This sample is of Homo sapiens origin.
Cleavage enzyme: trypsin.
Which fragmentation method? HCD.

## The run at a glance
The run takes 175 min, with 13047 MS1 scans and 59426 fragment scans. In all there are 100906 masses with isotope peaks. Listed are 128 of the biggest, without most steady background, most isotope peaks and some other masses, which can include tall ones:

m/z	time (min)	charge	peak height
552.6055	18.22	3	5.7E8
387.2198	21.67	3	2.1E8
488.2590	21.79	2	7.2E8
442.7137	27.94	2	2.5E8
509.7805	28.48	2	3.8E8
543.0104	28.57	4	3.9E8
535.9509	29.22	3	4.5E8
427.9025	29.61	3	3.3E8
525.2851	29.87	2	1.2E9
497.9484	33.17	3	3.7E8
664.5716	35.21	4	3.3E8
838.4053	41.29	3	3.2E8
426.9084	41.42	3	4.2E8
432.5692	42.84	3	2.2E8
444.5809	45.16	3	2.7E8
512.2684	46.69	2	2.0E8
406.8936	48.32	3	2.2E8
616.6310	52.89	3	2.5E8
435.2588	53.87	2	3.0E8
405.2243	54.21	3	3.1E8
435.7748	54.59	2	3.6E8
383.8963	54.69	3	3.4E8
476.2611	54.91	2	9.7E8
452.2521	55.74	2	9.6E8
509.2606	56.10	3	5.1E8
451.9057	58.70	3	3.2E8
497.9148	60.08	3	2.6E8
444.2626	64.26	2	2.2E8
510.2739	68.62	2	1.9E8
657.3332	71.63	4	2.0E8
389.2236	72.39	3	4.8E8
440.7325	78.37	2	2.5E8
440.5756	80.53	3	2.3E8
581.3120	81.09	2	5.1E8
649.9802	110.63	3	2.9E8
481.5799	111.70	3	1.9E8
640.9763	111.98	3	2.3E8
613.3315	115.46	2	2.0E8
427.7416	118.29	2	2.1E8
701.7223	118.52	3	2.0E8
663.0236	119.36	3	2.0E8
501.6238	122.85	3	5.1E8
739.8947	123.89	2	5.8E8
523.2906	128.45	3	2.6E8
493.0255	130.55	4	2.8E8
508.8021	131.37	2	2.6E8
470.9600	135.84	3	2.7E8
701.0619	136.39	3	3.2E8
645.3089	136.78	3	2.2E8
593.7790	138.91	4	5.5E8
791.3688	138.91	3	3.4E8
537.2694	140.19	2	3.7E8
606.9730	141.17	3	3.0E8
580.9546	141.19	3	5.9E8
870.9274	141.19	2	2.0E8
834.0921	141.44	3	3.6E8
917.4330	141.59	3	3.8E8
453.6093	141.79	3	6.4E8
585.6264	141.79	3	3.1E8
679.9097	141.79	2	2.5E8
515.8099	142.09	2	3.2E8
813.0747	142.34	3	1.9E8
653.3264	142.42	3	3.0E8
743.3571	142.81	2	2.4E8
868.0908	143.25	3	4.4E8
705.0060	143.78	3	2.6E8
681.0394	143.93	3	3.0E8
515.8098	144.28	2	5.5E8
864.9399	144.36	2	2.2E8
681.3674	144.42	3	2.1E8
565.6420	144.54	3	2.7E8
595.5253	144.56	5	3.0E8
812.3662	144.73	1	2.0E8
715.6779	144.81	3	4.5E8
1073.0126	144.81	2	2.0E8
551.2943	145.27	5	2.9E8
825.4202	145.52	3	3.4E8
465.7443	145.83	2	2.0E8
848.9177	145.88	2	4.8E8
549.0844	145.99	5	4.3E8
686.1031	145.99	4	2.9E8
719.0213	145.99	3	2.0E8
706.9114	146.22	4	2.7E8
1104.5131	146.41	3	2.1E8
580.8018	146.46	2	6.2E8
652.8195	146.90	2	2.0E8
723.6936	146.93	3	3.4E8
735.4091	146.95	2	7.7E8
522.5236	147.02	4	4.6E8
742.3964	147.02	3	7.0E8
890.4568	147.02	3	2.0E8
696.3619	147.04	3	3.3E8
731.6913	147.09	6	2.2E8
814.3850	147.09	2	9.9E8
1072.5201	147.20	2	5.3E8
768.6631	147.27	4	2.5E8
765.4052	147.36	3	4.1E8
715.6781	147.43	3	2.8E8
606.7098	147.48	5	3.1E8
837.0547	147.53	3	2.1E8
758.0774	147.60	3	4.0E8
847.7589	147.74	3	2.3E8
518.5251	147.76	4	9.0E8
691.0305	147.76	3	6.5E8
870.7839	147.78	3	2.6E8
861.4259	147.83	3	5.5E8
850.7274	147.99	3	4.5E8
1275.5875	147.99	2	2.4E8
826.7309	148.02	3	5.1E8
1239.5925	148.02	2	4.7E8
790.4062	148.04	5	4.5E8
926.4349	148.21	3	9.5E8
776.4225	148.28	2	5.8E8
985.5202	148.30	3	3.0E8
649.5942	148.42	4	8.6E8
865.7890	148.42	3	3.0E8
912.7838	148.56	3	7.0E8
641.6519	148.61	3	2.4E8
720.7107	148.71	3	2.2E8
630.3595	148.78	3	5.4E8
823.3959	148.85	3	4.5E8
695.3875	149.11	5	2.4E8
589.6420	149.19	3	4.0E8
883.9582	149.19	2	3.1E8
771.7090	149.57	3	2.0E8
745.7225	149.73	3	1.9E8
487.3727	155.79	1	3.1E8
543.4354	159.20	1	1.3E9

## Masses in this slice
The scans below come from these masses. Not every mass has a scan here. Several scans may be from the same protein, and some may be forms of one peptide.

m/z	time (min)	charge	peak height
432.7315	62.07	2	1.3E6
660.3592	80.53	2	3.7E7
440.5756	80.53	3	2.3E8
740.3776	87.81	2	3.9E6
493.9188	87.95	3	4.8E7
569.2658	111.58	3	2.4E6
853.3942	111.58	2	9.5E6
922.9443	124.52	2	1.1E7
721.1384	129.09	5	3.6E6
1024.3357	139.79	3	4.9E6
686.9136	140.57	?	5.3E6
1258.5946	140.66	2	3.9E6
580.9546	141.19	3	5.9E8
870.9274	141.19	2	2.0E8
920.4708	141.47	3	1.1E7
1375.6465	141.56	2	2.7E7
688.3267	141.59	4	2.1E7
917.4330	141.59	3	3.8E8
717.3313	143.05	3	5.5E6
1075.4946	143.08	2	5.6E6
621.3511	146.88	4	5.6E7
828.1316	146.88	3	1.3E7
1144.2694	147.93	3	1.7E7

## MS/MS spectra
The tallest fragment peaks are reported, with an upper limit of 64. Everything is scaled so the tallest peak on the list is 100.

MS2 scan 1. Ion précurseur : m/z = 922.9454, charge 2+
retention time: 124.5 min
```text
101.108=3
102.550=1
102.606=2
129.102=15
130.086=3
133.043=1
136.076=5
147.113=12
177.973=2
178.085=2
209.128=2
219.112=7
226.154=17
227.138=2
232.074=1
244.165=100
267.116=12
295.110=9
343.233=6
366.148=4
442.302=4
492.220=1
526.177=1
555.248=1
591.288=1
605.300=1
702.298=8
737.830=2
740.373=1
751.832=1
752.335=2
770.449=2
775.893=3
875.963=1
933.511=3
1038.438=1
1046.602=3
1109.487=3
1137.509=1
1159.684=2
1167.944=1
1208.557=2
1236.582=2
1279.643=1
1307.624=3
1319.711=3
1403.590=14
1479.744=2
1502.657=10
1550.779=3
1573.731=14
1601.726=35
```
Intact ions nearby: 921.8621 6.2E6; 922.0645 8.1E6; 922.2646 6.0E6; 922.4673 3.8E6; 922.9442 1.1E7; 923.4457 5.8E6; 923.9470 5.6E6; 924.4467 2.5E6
Fragment assignments:
m/z 147.113: y1
m/z 244.165: y2
m/z 343.233: y3
m/z 442.302: y4
m/z 770.449: y7
m/z 933.511: y8
m/z 1046.602: y9
m/z 1159.684: y10
m/z 1319.711: y11
m/z 1479.744: y12
m/z 740.373: y12²⁺
m/z 1550.779: y13
m/z 775.893: y13²⁺
m/z 295.110: b2
m/z 366.148: b3
m/z 526.177: b4
m/z 1403.590: b11
m/z 702.298: b11²⁺
m/z 1502.657: b12
m/z 751.832: b12²⁺
m/z 1601.726: b13
m/z 129.102: y1-H2O
m/z 130.086: y1-NH3
m/z 226.154: y2-H2O
m/z 227.138: y2-NH3
m/z 267.116: a2
m/z 1573.731: a13
m/z 232.074: internal AC[+57.0215]
m/z 492.220: internal YRGD
m/z 101.108: imm(K)
m/z 133.043: imm(C(cam))
m/z 136.076: imm(Y)
m/z 752.335: b12²⁺ iso1
Likeliest peptide: YMAC[+57.0215]C[+57.0215]LLYRGDVVPK
Estimated probability: 99%
Source protein: Tubulin alpha-1B chain (TUBA1B, P68363) (or a close relative)

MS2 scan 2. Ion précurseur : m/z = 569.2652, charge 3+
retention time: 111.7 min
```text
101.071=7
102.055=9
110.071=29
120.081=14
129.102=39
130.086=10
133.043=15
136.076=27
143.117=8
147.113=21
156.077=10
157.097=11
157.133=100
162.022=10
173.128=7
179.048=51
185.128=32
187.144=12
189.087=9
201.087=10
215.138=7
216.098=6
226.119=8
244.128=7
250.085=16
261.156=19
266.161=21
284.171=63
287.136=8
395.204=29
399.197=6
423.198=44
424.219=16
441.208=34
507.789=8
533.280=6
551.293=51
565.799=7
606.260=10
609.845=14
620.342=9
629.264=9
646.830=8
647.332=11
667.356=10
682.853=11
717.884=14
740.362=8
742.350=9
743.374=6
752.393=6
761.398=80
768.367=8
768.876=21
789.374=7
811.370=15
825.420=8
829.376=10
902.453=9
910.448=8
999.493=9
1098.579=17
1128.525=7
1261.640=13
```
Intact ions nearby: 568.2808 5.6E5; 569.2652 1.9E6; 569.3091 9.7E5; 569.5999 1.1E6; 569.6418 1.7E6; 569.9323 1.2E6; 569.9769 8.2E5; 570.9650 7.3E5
Fragment assignments:
m/z 179.048: y1
m/z 250.085: y2
m/z 629.264: b5
m/z 742.350: b6
m/z 829.376: b7
m/z 999.493: b9
m/z 1128.525: b10
m/z 811.370: b7-H2O
m/z 910.448: b8-H2O
m/z 101.071: imm(Q)
m/z 102.055: imm(E)
m/z 110.071: imm(H)
m/z 133.043: imm(C(cam))
m/z 136.076: imm(Y)
Likeliest peptide: AYHEQLSVAEITNAC[+57.0215]
Estimated probability: 99%
Source protein: Tubulin alpha-1B chain (TUBA1B, P68363) (or a close relative)

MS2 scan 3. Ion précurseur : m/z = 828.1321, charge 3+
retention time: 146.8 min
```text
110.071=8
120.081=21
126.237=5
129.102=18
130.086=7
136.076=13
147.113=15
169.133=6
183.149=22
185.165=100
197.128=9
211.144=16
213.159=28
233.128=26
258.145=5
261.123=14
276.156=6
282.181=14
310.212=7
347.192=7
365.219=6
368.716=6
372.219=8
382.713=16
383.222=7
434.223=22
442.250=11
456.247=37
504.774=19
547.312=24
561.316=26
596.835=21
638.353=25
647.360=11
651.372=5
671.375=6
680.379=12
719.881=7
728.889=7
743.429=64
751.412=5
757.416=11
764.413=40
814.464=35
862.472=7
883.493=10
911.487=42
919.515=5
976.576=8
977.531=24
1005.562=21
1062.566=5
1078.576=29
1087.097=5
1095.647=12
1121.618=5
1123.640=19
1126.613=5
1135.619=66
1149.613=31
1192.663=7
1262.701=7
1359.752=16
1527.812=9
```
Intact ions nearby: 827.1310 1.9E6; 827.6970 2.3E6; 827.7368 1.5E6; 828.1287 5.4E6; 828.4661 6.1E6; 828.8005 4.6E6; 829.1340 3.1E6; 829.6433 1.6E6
Fragment assignments:
m/z 147.113: y1
m/z 276.156: y2
m/z 347.192: y3
m/z 434.223: y4
m/z 547.312: y5
m/z 743.429: y7
m/z 372.219: y7²⁺
m/z 814.464: y8
m/z 977.531: y9
m/z 1078.576: y10
m/z 1149.613: y11
m/z 1262.701: y12
m/z 1359.752: y13
m/z 680.379: y13²⁺
m/z 1005.562: y18²⁺
m/z 1087.097: y19²⁺
m/z 1135.619: y20²⁺
m/z 757.416: y20³⁺
m/z 213.159: b2
m/z 310.212: b3
m/z 976.576: b8
m/z 1123.640: b9
m/z 129.102: y1-H2O
m/z 130.086: y1-NH3
m/z 258.145: y2-H2O
m/z 671.375: y13-H2O²⁺
m/z 1126.613: y20-H2O²⁺
m/z 185.165: a2
m/z 1095.647: a9
m/z 169.133: internal VP-CO
m/z 183.149: internal PL-CO
m/z 197.128: internal VP
m/z 211.144: internal PL
m/z 233.128: internal PY-CO
m/z 261.123: internal PY
m/z 282.181: internal PLA
m/z 651.372: internal PRIHF
m/z 110.071: imm(H)
m/z 120.081: imm(F)
m/z 136.076: imm(Y)
Likeliest peptide: LVPYPRIHFPLATYAPVISAEK
Estimated probability: 99%
Source protein: Tubulin alpha-1B chain (TUBA1B, P68363) (or a close relative)

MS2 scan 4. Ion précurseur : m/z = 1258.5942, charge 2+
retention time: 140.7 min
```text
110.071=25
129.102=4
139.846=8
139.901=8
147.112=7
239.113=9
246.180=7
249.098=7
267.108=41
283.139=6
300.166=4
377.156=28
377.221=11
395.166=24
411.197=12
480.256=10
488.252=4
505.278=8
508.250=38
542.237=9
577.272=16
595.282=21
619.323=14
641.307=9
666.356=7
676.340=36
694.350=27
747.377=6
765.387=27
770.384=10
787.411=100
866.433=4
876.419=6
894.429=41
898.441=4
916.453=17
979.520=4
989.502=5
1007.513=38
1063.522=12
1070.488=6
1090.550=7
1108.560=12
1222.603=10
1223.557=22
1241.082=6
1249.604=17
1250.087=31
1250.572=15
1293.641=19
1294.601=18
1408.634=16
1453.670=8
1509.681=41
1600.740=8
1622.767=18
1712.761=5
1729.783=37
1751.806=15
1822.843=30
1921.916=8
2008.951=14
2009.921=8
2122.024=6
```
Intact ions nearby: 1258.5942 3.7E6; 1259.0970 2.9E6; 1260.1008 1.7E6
Fragment assignments:
m/z 147.112: y1
m/z 246.180: y2
m/z 377.221: y3
m/z 505.278: y4
m/z 619.323: y5
m/z 787.411: y7
m/z 916.453: y8
m/z 1063.522: y9
m/z 1223.557: y10
m/z 1408.634: y12
m/z 1509.681: y13
m/z 1622.767: y14
m/z 1751.806: y15
m/z 1822.843: y16
m/z 1921.916: y17
m/z 2008.951: y18
m/z 2122.024: y19
m/z 267.108: b2
m/z 395.166: b3
m/z 508.250: b4
m/z 595.282: b5
m/z 694.350: b6
m/z 765.387: b7
m/z 894.429: b8
m/z 1007.513: b9
m/z 1108.560: b10
m/z 1222.603: b11
m/z 1293.641: b12
m/z 1453.670: b13
m/z 1600.740: b14
m/z 1729.783: b15
m/z 1070.488: b19²⁺
m/z 129.102: y1-H2O
m/z 488.252: y4-NH3
m/z 770.384: y7-NH3
m/z 898.441: y8-H2O
m/z 249.098: b2-H2O
m/z 377.156: b3-H2O
m/z 577.272: b5-H2O
m/z 676.340: b6-H2O
m/z 747.377: b7-H2O
m/z 989.502: b9-H2O
m/z 1090.550: b10-H2O
m/z 1712.761: b15-NH3
m/z 239.113: a2
m/z 480.256: a4
m/z 666.356: a6
m/z 866.433: a8
m/z 979.520: a9
m/z 1250.087: prec-NH3²⁺
m/z 283.139: internal PAN
m/z 411.197: internal PANQ
m/z 542.237: internal PANQM
m/z 641.307: internal PANQMV
m/z 110.071: imm(H)
Likeliest peptide: HEQLSVAEITNAC[+57.0215]FEPANQMVK
Estimated probability: 99%
Source protein: Tubulin alpha-1B chain (TUBA1B, P68363) (or a close relative)

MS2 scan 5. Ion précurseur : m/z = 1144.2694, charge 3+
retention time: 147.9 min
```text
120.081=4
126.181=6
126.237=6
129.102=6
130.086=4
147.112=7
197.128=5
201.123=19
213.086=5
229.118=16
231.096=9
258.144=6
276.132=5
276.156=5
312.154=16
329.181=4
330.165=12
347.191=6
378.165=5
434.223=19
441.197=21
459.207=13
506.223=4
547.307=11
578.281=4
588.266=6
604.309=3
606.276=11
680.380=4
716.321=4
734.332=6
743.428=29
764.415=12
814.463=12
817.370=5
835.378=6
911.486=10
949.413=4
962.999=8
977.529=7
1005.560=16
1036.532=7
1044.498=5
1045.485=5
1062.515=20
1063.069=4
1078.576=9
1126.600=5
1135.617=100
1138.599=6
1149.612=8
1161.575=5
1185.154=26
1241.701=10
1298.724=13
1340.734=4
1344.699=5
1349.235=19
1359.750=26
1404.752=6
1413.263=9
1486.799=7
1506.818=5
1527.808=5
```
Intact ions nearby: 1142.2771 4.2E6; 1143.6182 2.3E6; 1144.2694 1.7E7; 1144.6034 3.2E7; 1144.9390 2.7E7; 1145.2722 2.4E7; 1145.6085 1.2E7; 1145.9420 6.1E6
Relative to scan 3, this peptide measures about 948.41 Da heavier. The peaks in common include that scan's y8, y9, y10, y11, y13, y13²⁺, y18²⁺ and y20²⁺. Shifted by that mass: that scan's b2 to 1161.575 (b10 here).
Fragment assignments:
m/z 147.112: y1
m/z 276.156: y2
m/z 347.191: y3
m/z 434.223: y4
m/z 547.307: y5
m/z 743.428: y7
m/z 814.463: y8
m/z 977.529: y9
m/z 1078.576: y10
m/z 1149.612: y11
m/z 1359.750: y13
m/z 680.380: y13²⁺
m/z 1506.818: y14
m/z 1005.560: y18²⁺
m/z 1135.617: y20²⁺
m/z 1185.154: y21²⁺
m/z 1241.701: y22²⁺
m/z 1298.724: y23²⁺
m/z 1349.235: y24²⁺
m/z 1413.263: y25²⁺
m/z 1486.799: y26²⁺
m/z 229.118: b2
m/z 330.165: b3
m/z 459.207: b4
m/z 606.276: b5
m/z 734.332: b6
m/z 835.378: b7
m/z 1062.515: b9
m/z 1161.575: b10
m/z 962.999: b16²⁺
m/z 1036.532: b17²⁺
m/z 1344.699: b23²⁺
m/z 129.102: y1-H2O
m/z 130.086: y1-NH3
m/z 258.144: y2-H2O
m/z 329.181: y3-H2O
m/z 1340.734: y24-NH3²⁺
m/z 1404.752: y25-NH3²⁺
m/z 312.154: b3-H2O
m/z 441.197: b4-H2O
m/z 588.266: b5-H2O
m/z 716.321: b6-H2O
m/z 817.370: b7-H2O
m/z 1044.498: b9-H2O
m/z 1045.485: b9-NH3
m/z 201.123: a2
m/z 578.281: a5
m/z 1138.599: prec-NH3³⁺
m/z 197.128: internal VP
m/z 213.086: internal TE-H2O
m/z 231.096: internal TE
m/z 276.132: internal FQ
m/z 378.165: internal TEF
m/z 506.223: internal TEFQ
m/z 764.415: internal PYPRIH
m/z 120.081: imm(F)
Likeliest peptide: DLTEFQTNLVPYPRIHFPLATYAPVISAEK
Estimated probability: 99%
Source protein: Tubulin alpha-1B chain (TUBA1B, P68363) (or a close relative)

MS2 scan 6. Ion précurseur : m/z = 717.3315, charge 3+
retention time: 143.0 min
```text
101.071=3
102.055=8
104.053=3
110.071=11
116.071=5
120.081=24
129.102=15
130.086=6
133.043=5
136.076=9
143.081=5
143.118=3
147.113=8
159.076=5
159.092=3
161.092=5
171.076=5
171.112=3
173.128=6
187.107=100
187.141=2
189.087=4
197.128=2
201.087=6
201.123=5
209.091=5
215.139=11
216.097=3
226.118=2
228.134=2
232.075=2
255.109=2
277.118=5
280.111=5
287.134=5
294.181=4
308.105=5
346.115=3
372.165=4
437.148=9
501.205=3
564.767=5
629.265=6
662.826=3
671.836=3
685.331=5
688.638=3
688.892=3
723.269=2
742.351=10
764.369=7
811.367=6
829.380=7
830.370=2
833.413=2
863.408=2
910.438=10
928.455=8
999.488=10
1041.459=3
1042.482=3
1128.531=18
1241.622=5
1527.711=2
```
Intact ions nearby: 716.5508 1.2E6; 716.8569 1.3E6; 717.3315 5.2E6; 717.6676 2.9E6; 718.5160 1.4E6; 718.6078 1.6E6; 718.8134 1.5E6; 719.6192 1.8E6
Relative to scan 2, the neutral mass is about 444.20 Da heavier. Shared peaks include that scan's b5, b6, b7, b9 and b10.
Fragment assignments:
m/z 187.107: y2
m/z 372.165: b3
m/z 501.205: b4
m/z 629.265: b5
m/z 742.351: b6
m/z 829.380: b7
m/z 928.455: b8
m/z 999.488: b9
m/z 1128.531: b10
m/z 564.767: b10²⁺
m/z 1241.622: b11
m/z 671.836: b12²⁺
m/z 764.369: b14²⁺
m/z 811.367: b7-H2O
m/z 910.438: b8-H2O
m/z 662.826: b12-H2O²⁺
m/z 143.118: internal VA-CO
m/z 171.112: internal VA
m/z 173.128: internal LS-CO
m/z 197.128: internal IT-H2O
m/z 201.087: internal AE
m/z 201.123: internal LS
m/z 215.139: internal IT
m/z 216.097: internal TN
m/z 232.075: internal AC[+57.0215]
m/z 277.118: internal FE
m/z 280.111: internal C[+57.0215]F-CO
m/z 287.134: internal TNA
m/z 308.105: internal C[+57.0215]F
m/z 346.115: internal NAC[+57.0215]
m/z 437.148: internal C[+57.0215]FE
m/z 101.071: imm(Q)
m/z 102.055: imm(E)
m/z 110.071: imm(H)
m/z 120.081: imm(F)
m/z 133.043: imm(C(cam))
m/z 136.076: imm(Y)
Likeliest peptide: AYHEQLSVAEITNAC[+57.0215]FEPA
Estimated probability: 99%
Source protein: Tubulin alpha-1B chain (TUBA1B, P68363) (or a close relative)

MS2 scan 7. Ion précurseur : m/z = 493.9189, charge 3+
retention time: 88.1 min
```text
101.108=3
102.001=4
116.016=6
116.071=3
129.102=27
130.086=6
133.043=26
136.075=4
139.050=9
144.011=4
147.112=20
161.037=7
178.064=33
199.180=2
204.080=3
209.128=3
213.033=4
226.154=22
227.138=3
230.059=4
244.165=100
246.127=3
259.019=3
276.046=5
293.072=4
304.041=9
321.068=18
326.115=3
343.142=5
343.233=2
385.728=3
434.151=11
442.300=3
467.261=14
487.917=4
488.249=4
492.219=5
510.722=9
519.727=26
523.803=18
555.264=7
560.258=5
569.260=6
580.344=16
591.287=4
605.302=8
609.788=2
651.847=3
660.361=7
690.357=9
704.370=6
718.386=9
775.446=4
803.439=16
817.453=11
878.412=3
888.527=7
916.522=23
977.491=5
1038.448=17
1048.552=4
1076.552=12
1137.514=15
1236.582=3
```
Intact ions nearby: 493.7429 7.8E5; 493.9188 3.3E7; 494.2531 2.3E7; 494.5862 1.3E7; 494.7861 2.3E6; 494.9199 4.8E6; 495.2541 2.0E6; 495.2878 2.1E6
Against scan 1, this peptide measures about 365.14 Da lighter. The peaks in common include scan 1's y1, y2, y3 and y4. Shifted by that mass, divided by the ion's charge: scan 1's b11 to 1038.448 (b8 here), b11²⁺ to 519.727 (b8²⁺ here), b12 to 1137.514 (b9 here), b12²⁺ to 569.260 (b9²⁺ here), b13 to 1236.582 (b10 here).
Fragment assignments:
m/z 147.112: y1
m/z 244.165: y2
m/z 343.233: y3
m/z 442.300: y4
m/z 385.728: y7²⁺
m/z 467.261: y8²⁺
m/z 523.803: y9²⁺
m/z 580.344: y10²⁺
m/z 660.361: y11²⁺
m/z 321.068: b2
m/z 434.151: b3
m/z 1038.448: b8
m/z 519.727: b8²⁺
m/z 1137.514: b9
m/z 569.260: b9²⁺
m/z 1236.582: b10
m/z 129.102: y1-H2O
m/z 130.086: y1-NH3
m/z 226.154: y2-H2O
m/z 227.138: y2-NH3
m/z 651.847: y11-NH3²⁺
m/z 510.722: b8-H2O²⁺
m/z 560.258: b9-H2O²⁺
m/z 609.788: b10-H2O²⁺
m/z 133.043: a1
m/z 293.072: a2
m/z 487.917: prec-H2O³⁺
m/z 492.219: internal YRGD
m/z 101.108: imm(K)
m/z 136.075: imm(Y)
m/z 488.249: prec-H2O³⁺ iso1
Likeliest peptide: C[+57.0215]C[+57.0215]LLYRGDVVPK
Estimated probability: 99%
Source protein: Tubulin alpha-1B chain (TUBA1B, P68363) (or a close relative)

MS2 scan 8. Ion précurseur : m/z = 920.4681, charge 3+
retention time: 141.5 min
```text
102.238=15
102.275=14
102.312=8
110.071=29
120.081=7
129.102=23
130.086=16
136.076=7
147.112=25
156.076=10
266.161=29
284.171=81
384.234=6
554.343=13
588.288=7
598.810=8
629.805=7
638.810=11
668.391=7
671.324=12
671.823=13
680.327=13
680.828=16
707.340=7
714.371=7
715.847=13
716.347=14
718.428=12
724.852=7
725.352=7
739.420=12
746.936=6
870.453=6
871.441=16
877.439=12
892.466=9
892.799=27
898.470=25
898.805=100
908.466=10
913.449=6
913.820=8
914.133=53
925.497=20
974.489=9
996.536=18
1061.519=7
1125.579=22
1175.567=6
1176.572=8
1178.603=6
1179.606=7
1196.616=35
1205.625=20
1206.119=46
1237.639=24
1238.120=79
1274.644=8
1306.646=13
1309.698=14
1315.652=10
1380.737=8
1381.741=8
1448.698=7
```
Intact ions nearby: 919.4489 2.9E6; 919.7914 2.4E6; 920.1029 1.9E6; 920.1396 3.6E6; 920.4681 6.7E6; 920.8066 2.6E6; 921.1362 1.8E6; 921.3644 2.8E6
Fragment assignments:
m/z 147.112: y1
m/z 284.171: y2
m/z 739.420: y6
m/z 925.497: y7
m/z 996.536: y8
m/z 1125.579: y9
m/z 1196.616: y10
m/z 598.810: y10²⁺
m/z 1309.698: y11
m/z 1380.737: y12
m/z 384.234: b3
m/z 554.343: b5
m/z 714.371: b6
m/z 974.489: b8
m/z 1061.519: b9
m/z 1175.567: b10
m/z 588.288: b10²⁺
m/z 638.810: b11²⁺
m/z 1448.698: b13
m/z 724.852: b13²⁺
m/z 129.102: y1-H2O
m/z 130.086: y1-NH3
m/z 266.161: y2-H2O
m/z 908.466: y7-NH3
m/z 1178.603: y10-H2O
m/z 629.805: b11-H2O²⁺
m/z 680.327: b12-H2O²⁺
m/z 715.847: b13-H2O²⁺
m/z 898.470: prec-CH4SO³⁺
m/z 914.133: prec-NH3³⁺
m/z 110.071: imm(H)
m/z 680.828: b12-H2O²⁺ iso1
m/z 716.347: b13-H2O²⁺ iso1
m/z 725.352: b13²⁺ iso1
m/z 898.805: prec-CH4SO³⁺ iso1
m/z 1176.572: b10 iso1
m/z 1179.606: y10-H2O iso1
m/z 1381.741: y12 iso1
Likeliest peptide: VQRAVC[+57.0215]M[+15.9949]LSNTTAIAEAWARLDHK via the M+2 peak
Estimated probability: 99%
Source protein: Tubulin alpha-1B chain (TUBA1B, P68363) (or a close relative)

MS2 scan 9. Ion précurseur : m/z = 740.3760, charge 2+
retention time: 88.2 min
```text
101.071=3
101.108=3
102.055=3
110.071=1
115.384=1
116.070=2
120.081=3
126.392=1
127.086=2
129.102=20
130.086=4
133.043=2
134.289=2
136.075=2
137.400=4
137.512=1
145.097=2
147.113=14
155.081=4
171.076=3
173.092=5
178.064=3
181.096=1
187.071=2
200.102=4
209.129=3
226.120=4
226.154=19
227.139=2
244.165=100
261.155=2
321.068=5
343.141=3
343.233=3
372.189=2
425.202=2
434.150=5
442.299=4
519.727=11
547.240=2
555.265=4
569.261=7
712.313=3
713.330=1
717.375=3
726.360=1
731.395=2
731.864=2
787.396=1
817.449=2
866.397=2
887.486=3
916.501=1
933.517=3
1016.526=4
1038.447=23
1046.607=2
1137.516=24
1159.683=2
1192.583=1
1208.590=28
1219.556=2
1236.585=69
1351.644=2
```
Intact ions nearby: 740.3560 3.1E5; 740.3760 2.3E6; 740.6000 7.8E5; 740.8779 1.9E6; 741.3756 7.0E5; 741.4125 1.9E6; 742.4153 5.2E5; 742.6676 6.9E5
Same neutral mass as scan 7, in a different charge state and at about the same time. Recurring here: that scan's b8²⁺, b9, b9²⁺, b10, y1, y2, y3 and y4.
Fragment assignments:
m/z 147.113: y1
m/z 244.165: y2
m/z 343.233: y3
m/z 442.299: y4
m/z 933.517: y8
m/z 1159.683: y10
m/z 321.068: b2
m/z 434.150: b3
m/z 547.240: b4
m/z 866.397: b6
m/z 1038.447: b8
m/z 519.727: b8²⁺
m/z 1137.516: b9
m/z 569.261: b9²⁺
m/z 1236.585: b10
m/z 129.102: y1-H2O
m/z 130.086: y1-NH3
m/z 226.154: y2-H2O
m/z 227.139: y2-NH3
m/z 1219.556: b10-NH3
m/z 133.043: a1
m/z 1208.590: a10
m/z 731.864: prec-NH3²⁺
m/z 101.108: imm(K)
m/z 136.075: imm(Y)
Likeliest peptide: C[+57.0215]C[+57.0215]LLYRGDVVPK
Estimated probability: 99%
Source protein: Tubulin alpha-1B chain (TUBA1B, P68363) (or a close relative)

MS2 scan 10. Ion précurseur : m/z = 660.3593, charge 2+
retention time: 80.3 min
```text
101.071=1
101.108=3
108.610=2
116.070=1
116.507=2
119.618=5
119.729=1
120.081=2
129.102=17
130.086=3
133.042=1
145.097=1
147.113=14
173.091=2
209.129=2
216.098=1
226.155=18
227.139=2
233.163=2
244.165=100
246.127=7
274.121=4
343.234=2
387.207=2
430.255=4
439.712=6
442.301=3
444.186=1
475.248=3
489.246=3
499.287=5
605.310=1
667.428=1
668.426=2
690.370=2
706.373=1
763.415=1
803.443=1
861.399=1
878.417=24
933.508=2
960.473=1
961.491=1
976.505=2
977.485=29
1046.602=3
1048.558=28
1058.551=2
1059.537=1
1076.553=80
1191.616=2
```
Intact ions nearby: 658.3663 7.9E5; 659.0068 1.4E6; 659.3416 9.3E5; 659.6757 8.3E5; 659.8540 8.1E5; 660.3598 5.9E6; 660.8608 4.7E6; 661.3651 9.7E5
Compared with scan 7, this peptide measures about 160.03 Da lighter. Recurring here: scan 7's y1, y2, y3 and y4. Moved by the same mass, divided by the ion's charge: that scan's b3 to 274.121 (b2 here), b8 to 878.417 (b7 here), b8²⁺ to 439.712 (b7²⁺ here), b9 to 977.485 (b8 here), b9²⁺ to 489.246 (b8²⁺ here).
Fragment assignments:
m/z 147.113: y1
m/z 244.165: y2
m/z 343.234: y3
m/z 442.301: y4
m/z 933.508: y8
m/z 1046.602: y9
m/z 274.121: b2
m/z 387.207: b3
m/z 706.373: b5
m/z 878.417: b7
m/z 439.712: b7²⁺
m/z 977.485: b8
m/z 489.246: b8²⁺
m/z 1076.553: b9
m/z 129.102: y1-H2O
m/z 130.086: y1-NH3
m/z 226.155: y2-H2O
m/z 227.139: y2-NH3
m/z 1058.551: b9-H2O
m/z 1059.537: b9-NH3
m/z 133.042: a1
m/z 246.127: a2
m/z 1048.558: a9
m/z 101.108: imm(K)
Likeliest peptide: C[+57.0215]LLYRGDVVPK
Estimated probability: 99%
Source protein: Tubulin alpha-1B chain (TUBA1B, P68363) (or a close relative)

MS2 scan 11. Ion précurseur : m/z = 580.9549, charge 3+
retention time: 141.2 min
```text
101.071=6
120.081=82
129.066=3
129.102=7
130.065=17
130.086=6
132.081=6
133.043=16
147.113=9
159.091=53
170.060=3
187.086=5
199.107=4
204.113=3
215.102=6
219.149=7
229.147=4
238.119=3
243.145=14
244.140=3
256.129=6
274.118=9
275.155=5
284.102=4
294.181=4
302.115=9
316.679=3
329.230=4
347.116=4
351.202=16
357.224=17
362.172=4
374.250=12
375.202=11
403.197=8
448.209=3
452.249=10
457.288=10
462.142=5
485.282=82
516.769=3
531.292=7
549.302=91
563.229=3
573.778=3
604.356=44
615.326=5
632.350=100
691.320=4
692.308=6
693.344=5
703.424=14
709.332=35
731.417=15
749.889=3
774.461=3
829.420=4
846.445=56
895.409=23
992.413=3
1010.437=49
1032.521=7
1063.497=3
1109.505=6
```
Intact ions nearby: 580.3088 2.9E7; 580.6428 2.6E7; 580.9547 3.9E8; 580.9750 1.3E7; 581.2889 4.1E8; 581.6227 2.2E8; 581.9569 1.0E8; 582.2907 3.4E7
Fragment assignments:
m/z 147.113: y1
m/z 294.181: y2
m/z 351.202: y3
m/z 452.249: y4
m/z 549.302: y5
m/z 275.155: y5²⁺
m/z 709.332: y6
m/z 895.409: y7
m/z 448.209: y7²⁺
m/z 1010.437: y8
m/z 1109.505: y9
m/z 244.140: b2
m/z 357.224: b3
m/z 485.282: b4
m/z 243.145: b4²⁺
m/z 632.350: b5
m/z 316.679: b5²⁺
m/z 731.417: b6
m/z 846.445: b7
m/z 1032.521: b8
m/z 516.769: b8²⁺
m/z 129.102: y1-H2O
m/z 130.086: y1-NH3
m/z 531.292: y5-H2O
m/z 691.320: y6-H2O
m/z 692.308: y6-NH3
m/z 615.326: b5-NH3
m/z 829.420: b7-NH3
m/z 329.230: a3
m/z 457.288: a4
m/z 604.356: a5
m/z 703.424: a6
m/z 199.107: internal PT
m/z 215.102: internal VD
m/z 238.119: internal PTG-H2O
m/z 256.129: internal PTG
m/z 274.118: internal DW-CO
m/z 302.115: internal DW
m/z 347.116: internal WC[+57.0215]
m/z 362.172: internal FVD
m/z 375.202: internal QFV
m/z 403.197: internal PTGF
m/z 462.142: internal DWC[+57.0215]
m/z 101.071: imm(Q)
m/z 120.081: imm(F)
m/z 133.043: imm(C(cam))
m/z 159.091: imm(W)
Likeliest peptide: RSIQFVDWC[+57.0215]PTGFK
Estimated probability: 99%
Source protein: Tubulin alpha-1B chain (TUBA1B, P68363) (or a close relative)

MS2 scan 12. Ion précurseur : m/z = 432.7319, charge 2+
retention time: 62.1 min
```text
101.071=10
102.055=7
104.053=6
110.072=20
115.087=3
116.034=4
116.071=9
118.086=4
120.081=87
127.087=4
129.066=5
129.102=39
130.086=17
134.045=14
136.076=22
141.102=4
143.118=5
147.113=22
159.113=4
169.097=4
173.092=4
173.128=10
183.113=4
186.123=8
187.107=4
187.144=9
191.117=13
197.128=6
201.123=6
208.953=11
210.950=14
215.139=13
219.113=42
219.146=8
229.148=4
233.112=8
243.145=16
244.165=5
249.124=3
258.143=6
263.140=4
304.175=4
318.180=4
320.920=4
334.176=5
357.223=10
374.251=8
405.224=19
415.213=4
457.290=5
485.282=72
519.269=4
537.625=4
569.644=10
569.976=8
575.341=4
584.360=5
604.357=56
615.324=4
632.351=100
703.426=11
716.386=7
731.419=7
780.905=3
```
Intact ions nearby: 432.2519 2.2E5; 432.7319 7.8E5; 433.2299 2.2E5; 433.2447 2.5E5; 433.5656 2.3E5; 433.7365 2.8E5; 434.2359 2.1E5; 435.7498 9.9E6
Against scan 11, the neutral mass is about 876.39 Da lighter. Shared peaks include scan 11's b3, b4, b4²⁺, b5 and b6. Moved by the same mass: scan 11's y8 to 134.045 (y1 here), y9 to 233.112 (y2 here).
Fragment assignments:
m/z 134.045: y1
m/z 233.112: y2
m/z 357.223: b3
m/z 485.282: b4
m/z 243.145: b4²⁺
m/z 632.351: b5
m/z 731.419: b6
m/z 116.034: y1-H2O
m/z 615.324: b5-NH3
m/z 457.290: a4
m/z 604.357: a5
m/z 703.426: a6
m/z 101.071: imm(Q)
m/z 120.081: imm(F)
Likeliest peptide: RSIQFVD
Estimated probability: 80%
Close rivals: something else (prob. 20%)
Source protein: Tubulin alpha-1B chain (TUBA1B, P68363) (or a close relative), if the peptide is right

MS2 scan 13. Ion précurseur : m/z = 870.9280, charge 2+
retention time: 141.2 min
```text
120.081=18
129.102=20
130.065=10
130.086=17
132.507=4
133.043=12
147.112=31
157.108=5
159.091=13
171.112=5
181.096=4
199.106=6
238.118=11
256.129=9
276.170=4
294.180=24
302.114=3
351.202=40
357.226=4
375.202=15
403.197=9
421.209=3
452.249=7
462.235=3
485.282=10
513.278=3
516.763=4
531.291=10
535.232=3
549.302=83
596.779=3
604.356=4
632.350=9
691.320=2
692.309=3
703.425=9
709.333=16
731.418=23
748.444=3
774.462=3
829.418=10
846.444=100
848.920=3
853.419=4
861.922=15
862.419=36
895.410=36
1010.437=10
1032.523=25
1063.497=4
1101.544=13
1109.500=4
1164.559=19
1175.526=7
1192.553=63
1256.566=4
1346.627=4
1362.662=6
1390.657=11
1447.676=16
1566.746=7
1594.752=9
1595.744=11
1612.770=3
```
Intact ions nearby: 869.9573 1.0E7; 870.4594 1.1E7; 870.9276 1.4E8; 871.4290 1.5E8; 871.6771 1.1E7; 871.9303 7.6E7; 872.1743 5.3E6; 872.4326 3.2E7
Same neutral mass as scan 11, at another charge and at about the same time. Recurring here: that scan's y2, y3, y4, y5, y6, y7, y8 and y9.
Fragment assignments:
m/z 147.112: y1
m/z 294.180: y2
m/z 351.202: y3
m/z 452.249: y4
m/z 549.302: y5
m/z 709.333: y6
m/z 895.410: y7
m/z 1010.437: y8
m/z 1109.500: y9
m/z 1256.566: y10
m/z 357.226: b3
m/z 485.282: b4
m/z 632.350: b5
m/z 731.418: b6
m/z 846.444: b7
m/z 1032.523: b8
m/z 516.763: b8²⁺
m/z 1192.553: b9
m/z 596.779: b9²⁺
m/z 1390.657: b11
m/z 1447.676: b12
m/z 1594.752: b13
m/z 129.102: y1-H2O
m/z 130.086: y1-NH3
m/z 276.170: y2-H2O
m/z 531.291: y5-H2O
m/z 691.320: y6-H2O
m/z 692.309: y6-NH3
m/z 1566.746: y13-H2O
m/z 829.418: b7-NH3
m/z 1175.526: b9-NH3
m/z 604.356: a5
m/z 703.425: a6
m/z 1164.559: a9
m/z 1362.662: a11
m/z 861.922: prec-H2O²⁺
m/z 862.419: prec-NH3²⁺
m/z 171.112: internal PT-CO
m/z 181.096: internal PT-H2O
m/z 199.106: internal PT
m/z 238.118: internal PTG-H2O
m/z 256.129: internal PTG
m/z 302.114: internal DW
m/z 375.202: internal QFV
m/z 403.197: internal PTGF
m/z 120.081: imm(F)
m/z 133.043: imm(C(cam))
m/z 159.091: imm(W)
m/z 1595.744: b13 iso1
Likeliest peptide: RSIQFVDWC[+57.0215]PTGFK
Estimated probability: 99%
Source protein: Tubulin alpha-1B chain (TUBA1B, P68363) (or a close relative)

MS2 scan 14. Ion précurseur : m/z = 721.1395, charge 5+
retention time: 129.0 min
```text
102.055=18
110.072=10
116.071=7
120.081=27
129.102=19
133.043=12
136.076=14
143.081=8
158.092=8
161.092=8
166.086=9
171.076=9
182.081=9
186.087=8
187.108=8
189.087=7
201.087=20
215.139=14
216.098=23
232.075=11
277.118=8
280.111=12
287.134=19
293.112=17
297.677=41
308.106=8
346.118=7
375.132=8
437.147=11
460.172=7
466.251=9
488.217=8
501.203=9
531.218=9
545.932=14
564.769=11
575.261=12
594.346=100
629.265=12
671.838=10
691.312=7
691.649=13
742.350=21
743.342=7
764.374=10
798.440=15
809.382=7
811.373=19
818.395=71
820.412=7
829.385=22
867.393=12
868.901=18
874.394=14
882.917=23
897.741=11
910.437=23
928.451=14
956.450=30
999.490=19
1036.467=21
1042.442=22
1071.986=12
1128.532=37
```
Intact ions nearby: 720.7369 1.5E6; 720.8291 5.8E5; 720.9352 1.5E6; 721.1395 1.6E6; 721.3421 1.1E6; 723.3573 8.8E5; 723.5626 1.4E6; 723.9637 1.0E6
Fragment assignments:
m/z 594.346: y5
m/z 297.677: y5²⁺
m/z 501.203: b4
m/z 629.265: b5
m/z 742.350: b6
m/z 829.385: b7
m/z 928.451: b8
m/z 999.490: b9
m/z 1128.532: b10
m/z 564.769: b10²⁺
m/z 671.838: b12²⁺
m/z 764.374: b14²⁺
m/z 129.102: y1-H2O
m/z 187.108: y2-NH3
m/z 811.373: b7-H2O
m/z 910.437: b8-H2O
m/z 287.134: internal TNA
m/z 346.118: internal NAC[+57.0215]
m/z 437.147: internal C[+57.0215]FE
m/z 102.055: imm(E)
m/z 110.072: imm(H)
m/z 120.081: imm(F)
m/z 133.043: imm(C(cam))
m/z 136.076: imm(Y)
Likeliest peptide: AYHEQLSVAEITNAC[+57.0215]FEPANQMVKC[+57.0215]DPRHGK via the M+1 peak
Estimated probability: 75%
Close rivals: AYHEQLSVAEITNAC[+57.0215]FEPAN[+0.9840]QMVKC[+57.0215]DPRHGK (prob. 5%); something else (prob. 20%)
Deamidation and a 13C precursor both add about 1 Da.
Source protein: Tubulin alpha-1B chain (TUBA1B, P68363) (or a close relative)

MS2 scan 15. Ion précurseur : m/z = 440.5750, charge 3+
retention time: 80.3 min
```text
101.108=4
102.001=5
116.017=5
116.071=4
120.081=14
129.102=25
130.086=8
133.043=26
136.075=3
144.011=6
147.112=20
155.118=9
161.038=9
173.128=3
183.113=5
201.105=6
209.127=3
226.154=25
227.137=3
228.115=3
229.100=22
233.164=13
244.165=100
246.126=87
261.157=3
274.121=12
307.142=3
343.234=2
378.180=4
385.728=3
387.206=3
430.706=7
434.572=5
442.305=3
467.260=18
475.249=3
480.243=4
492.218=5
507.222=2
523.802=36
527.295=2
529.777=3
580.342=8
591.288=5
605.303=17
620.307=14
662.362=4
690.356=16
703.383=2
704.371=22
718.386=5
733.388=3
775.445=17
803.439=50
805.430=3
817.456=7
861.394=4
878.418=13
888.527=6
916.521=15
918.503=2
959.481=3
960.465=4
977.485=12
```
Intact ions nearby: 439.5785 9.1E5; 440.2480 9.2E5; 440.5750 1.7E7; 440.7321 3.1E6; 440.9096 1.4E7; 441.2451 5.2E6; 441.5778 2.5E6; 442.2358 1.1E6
The same neutral mass as scan 10, at another charge and at about the same time. Recurring here: that scan's b2, b3, b7, b8, y1, y2, y3 and y4.
Fragment assignments:
m/z 147.112: y1
m/z 244.165: y2
m/z 343.234: y3
m/z 442.305: y4
m/z 385.728: y7²⁺
m/z 467.260: y8²⁺
m/z 523.802: y9²⁺
m/z 580.342: y10²⁺
m/z 274.121: b2
m/z 387.206: b3
m/z 878.418: b7
m/z 977.485: b8
m/z 129.102: y1-H2O
m/z 130.086: y1-NH3
m/z 226.154: y2-H2O
m/z 227.137: y2-NH3
m/z 861.394: b7-NH3
m/z 430.706: b7-H2O²⁺
m/z 959.481: b8-H2O
m/z 960.465: b8-NH3
m/z 480.243: b8-H2O²⁺
m/z 529.777: b9-H2O²⁺
m/z 133.043: a1
m/z 246.126: a2
m/z 434.572: prec-H2O³⁺
m/z 492.218: internal YRGD
m/z 101.108: imm(K)
m/z 136.075: imm(Y)
Likeliest peptide: C[+57.0215]LLYRGDVVPK
Estimated probability: 99%
Source protein: Tubulin alpha-1B chain (TUBA1B, P68363) (or a close relative)

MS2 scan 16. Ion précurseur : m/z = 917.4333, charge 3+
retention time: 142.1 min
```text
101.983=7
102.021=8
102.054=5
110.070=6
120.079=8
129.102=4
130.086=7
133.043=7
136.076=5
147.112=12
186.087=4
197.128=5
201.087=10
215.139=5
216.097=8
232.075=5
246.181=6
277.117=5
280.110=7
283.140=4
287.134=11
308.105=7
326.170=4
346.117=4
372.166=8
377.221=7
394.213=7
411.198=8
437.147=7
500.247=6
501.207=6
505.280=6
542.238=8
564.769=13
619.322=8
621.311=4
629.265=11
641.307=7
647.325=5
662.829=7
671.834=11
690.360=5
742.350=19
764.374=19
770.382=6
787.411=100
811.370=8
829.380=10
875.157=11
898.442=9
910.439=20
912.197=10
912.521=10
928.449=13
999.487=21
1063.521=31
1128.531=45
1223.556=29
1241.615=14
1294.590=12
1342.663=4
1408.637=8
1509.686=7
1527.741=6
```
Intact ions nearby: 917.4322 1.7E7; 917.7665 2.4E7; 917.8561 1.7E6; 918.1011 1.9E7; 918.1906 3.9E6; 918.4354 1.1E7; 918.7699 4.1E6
Compared with scan 4, this peptide measures about 234.10 Da heavier. Recurring here: scan 4's y3, y4, y5, y7, y9, y10, y12 and y13. Shifted by that mass: that scan's b2 to 501.207 (b4 here), b3 to 629.265 (b5 here), b4 to 742.350 (b6 here), b5 to 829.380 (b7 here), b6 to 928.449 (b8 here).
Fragment assignments:
m/z 147.112: y1
m/z 246.181: y2
m/z 377.221: y3
m/z 505.280: y4
m/z 619.322: y5
m/z 690.360: y6
m/z 787.411: y7
m/z 394.213: y7²⁺
m/z 1063.521: y9
m/z 1223.556: y10
m/z 1294.590: y11
m/z 1408.637: y12
m/z 1509.686: y13
m/z 372.166: b3
m/z 501.207: b4
m/z 629.265: b5
m/z 742.350: b6
m/z 829.380: b7
m/z 928.449: b8
m/z 999.487: b9
m/z 500.247: b9²⁺
m/z 1128.531: b10
m/z 564.769: b10²⁺
m/z 1241.615: b11
m/z 621.311: b11²⁺
m/z 1342.663: b12
m/z 671.834: b12²⁺
m/z 1527.741: b14
m/z 764.374: b14²⁺
m/z 129.102: y1-H2O
m/z 130.086: y1-NH3
m/z 770.382: y7-NH3
m/z 898.442: y8-H2O
m/z 811.370: b7-H2O
m/z 910.439: b8-H2O
m/z 662.829: b12-H2O²⁺
m/z 186.087: internal NA
m/z 197.128: internal IT-H2O
m/z 201.087: internal AE
m/z 215.139: internal IT
m/z 216.097: internal TN
m/z 232.075: internal AC[+57.0215]
m/z 277.117: internal FE
m/z 280.110: internal C[+57.0215]F-CO
m/z 283.140: internal PAN
m/z 287.134: internal TNA
m/z 308.105: internal C[+57.0215]F
m/z 346.117: internal NAC[+57.0215]
m/z 411.198: internal PANQ
m/z 437.147: internal C[+57.0215]FE
m/z 542.238: internal PANQM
m/z 641.307: internal PANQMV
m/z 102.054: imm(E)
m/z 110.070: imm(H)
m/z 120.079: imm(F)
m/z 133.043: imm(C(cam))
m/z 136.076: imm(Y)
Likeliest peptide: AYHEQLSVAEITNAC[+57.0215]FEPANQMVK
Estimated probability: 99%
Source protein: Tubulin alpha-1B chain (TUBA1B, P68363) (or a close relative)

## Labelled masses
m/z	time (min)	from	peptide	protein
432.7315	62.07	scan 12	RSIQFVD (uncertain)	TUBA1B (or a close relative), if the peptide is right
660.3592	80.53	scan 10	C[+57.0215]LLYRGDVVPK	TUBA1B (or a close relative)
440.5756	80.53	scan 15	C[+57.0215]LLYRGDVVPK	TUBA1B (or a close relative)
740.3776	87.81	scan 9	C[+57.0215]C[+57.0215]LLYRGDVVPK	TUBA1B (or a close relative)
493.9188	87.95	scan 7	C[+57.0215]C[+57.0215]LLYRGDVVPK	TUBA1B (or a close relative)
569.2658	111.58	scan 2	AYHEQLSVAEITNAC[+57.0215]	TUBA1B (or a close relative)
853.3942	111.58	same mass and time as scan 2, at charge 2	AYHEQLSVAEITNAC[+57.0215]	TUBA1B (or a close relative)
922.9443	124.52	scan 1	YMAC[+57.0215]C[+57.0215]LLYRGDVVPK	TUBA1B (or a close relative)
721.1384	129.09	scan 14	AYHEQLSVAEITNAC[+57.0215]FEPANQMVKC[+57.0215]DPRHGK via the M+1 peak (uncertain)	TUBA1B (or a close relative)
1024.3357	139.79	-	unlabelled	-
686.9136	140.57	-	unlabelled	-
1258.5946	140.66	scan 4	HEQLSVAEITNAC[+57.0215]FEPANQMVK	TUBA1B (or a close relative)
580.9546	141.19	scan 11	RSIQFVDWC[+57.0215]PTGFK	TUBA1B (or a close relative)
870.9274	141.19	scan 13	RSIQFVDWC[+57.0215]PTGFK	TUBA1B (or a close relative)
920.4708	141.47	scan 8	VQRAVC[+57.0215]M[+15.9949]LSNTTAIAEAWARLDHK via the M+2 peak	TUBA1B (or a close relative)
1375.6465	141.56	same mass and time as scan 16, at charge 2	AYHEQLSVAEITNAC[+57.0215]FEPANQMVK	TUBA1B (or a close relative)
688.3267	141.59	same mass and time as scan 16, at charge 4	AYHEQLSVAEITNAC[+57.0215]FEPANQMVK	TUBA1B (or a close relative)
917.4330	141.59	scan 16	AYHEQLSVAEITNAC[+57.0215]FEPANQMVK	TUBA1B (or a close relative)
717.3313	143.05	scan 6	AYHEQLSVAEITNAC[+57.0215]FEPA	TUBA1B (or a close relative)
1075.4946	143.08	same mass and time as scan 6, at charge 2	AYHEQLSVAEITNAC[+57.0215]FEPA	TUBA1B (or a close relative)
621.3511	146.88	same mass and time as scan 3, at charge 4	LVPYPRIHFPLATYAPVISAEK	TUBA1B (or a close relative)
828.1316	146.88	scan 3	LVPYPRIHFPLATYAPVISAEK	TUBA1B (or a close relative)
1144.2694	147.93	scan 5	DLTEFQTNLVPYPRIHFPLATYAPVISAEK	TUBA1B (or a close relative)

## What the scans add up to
- Scans 1, 2, 3, 4, 5, 6, 7, 8, 9, 10, 11, 13, 14, 15 and 16: 12 peptides of Tubulin alpha-1B chain (TUBA1B, P68363). These scans cover residues 251-326, 339-352 and 371-394 of its 451 residues. Each could also come from a close relative. Scan 12 may belong here too.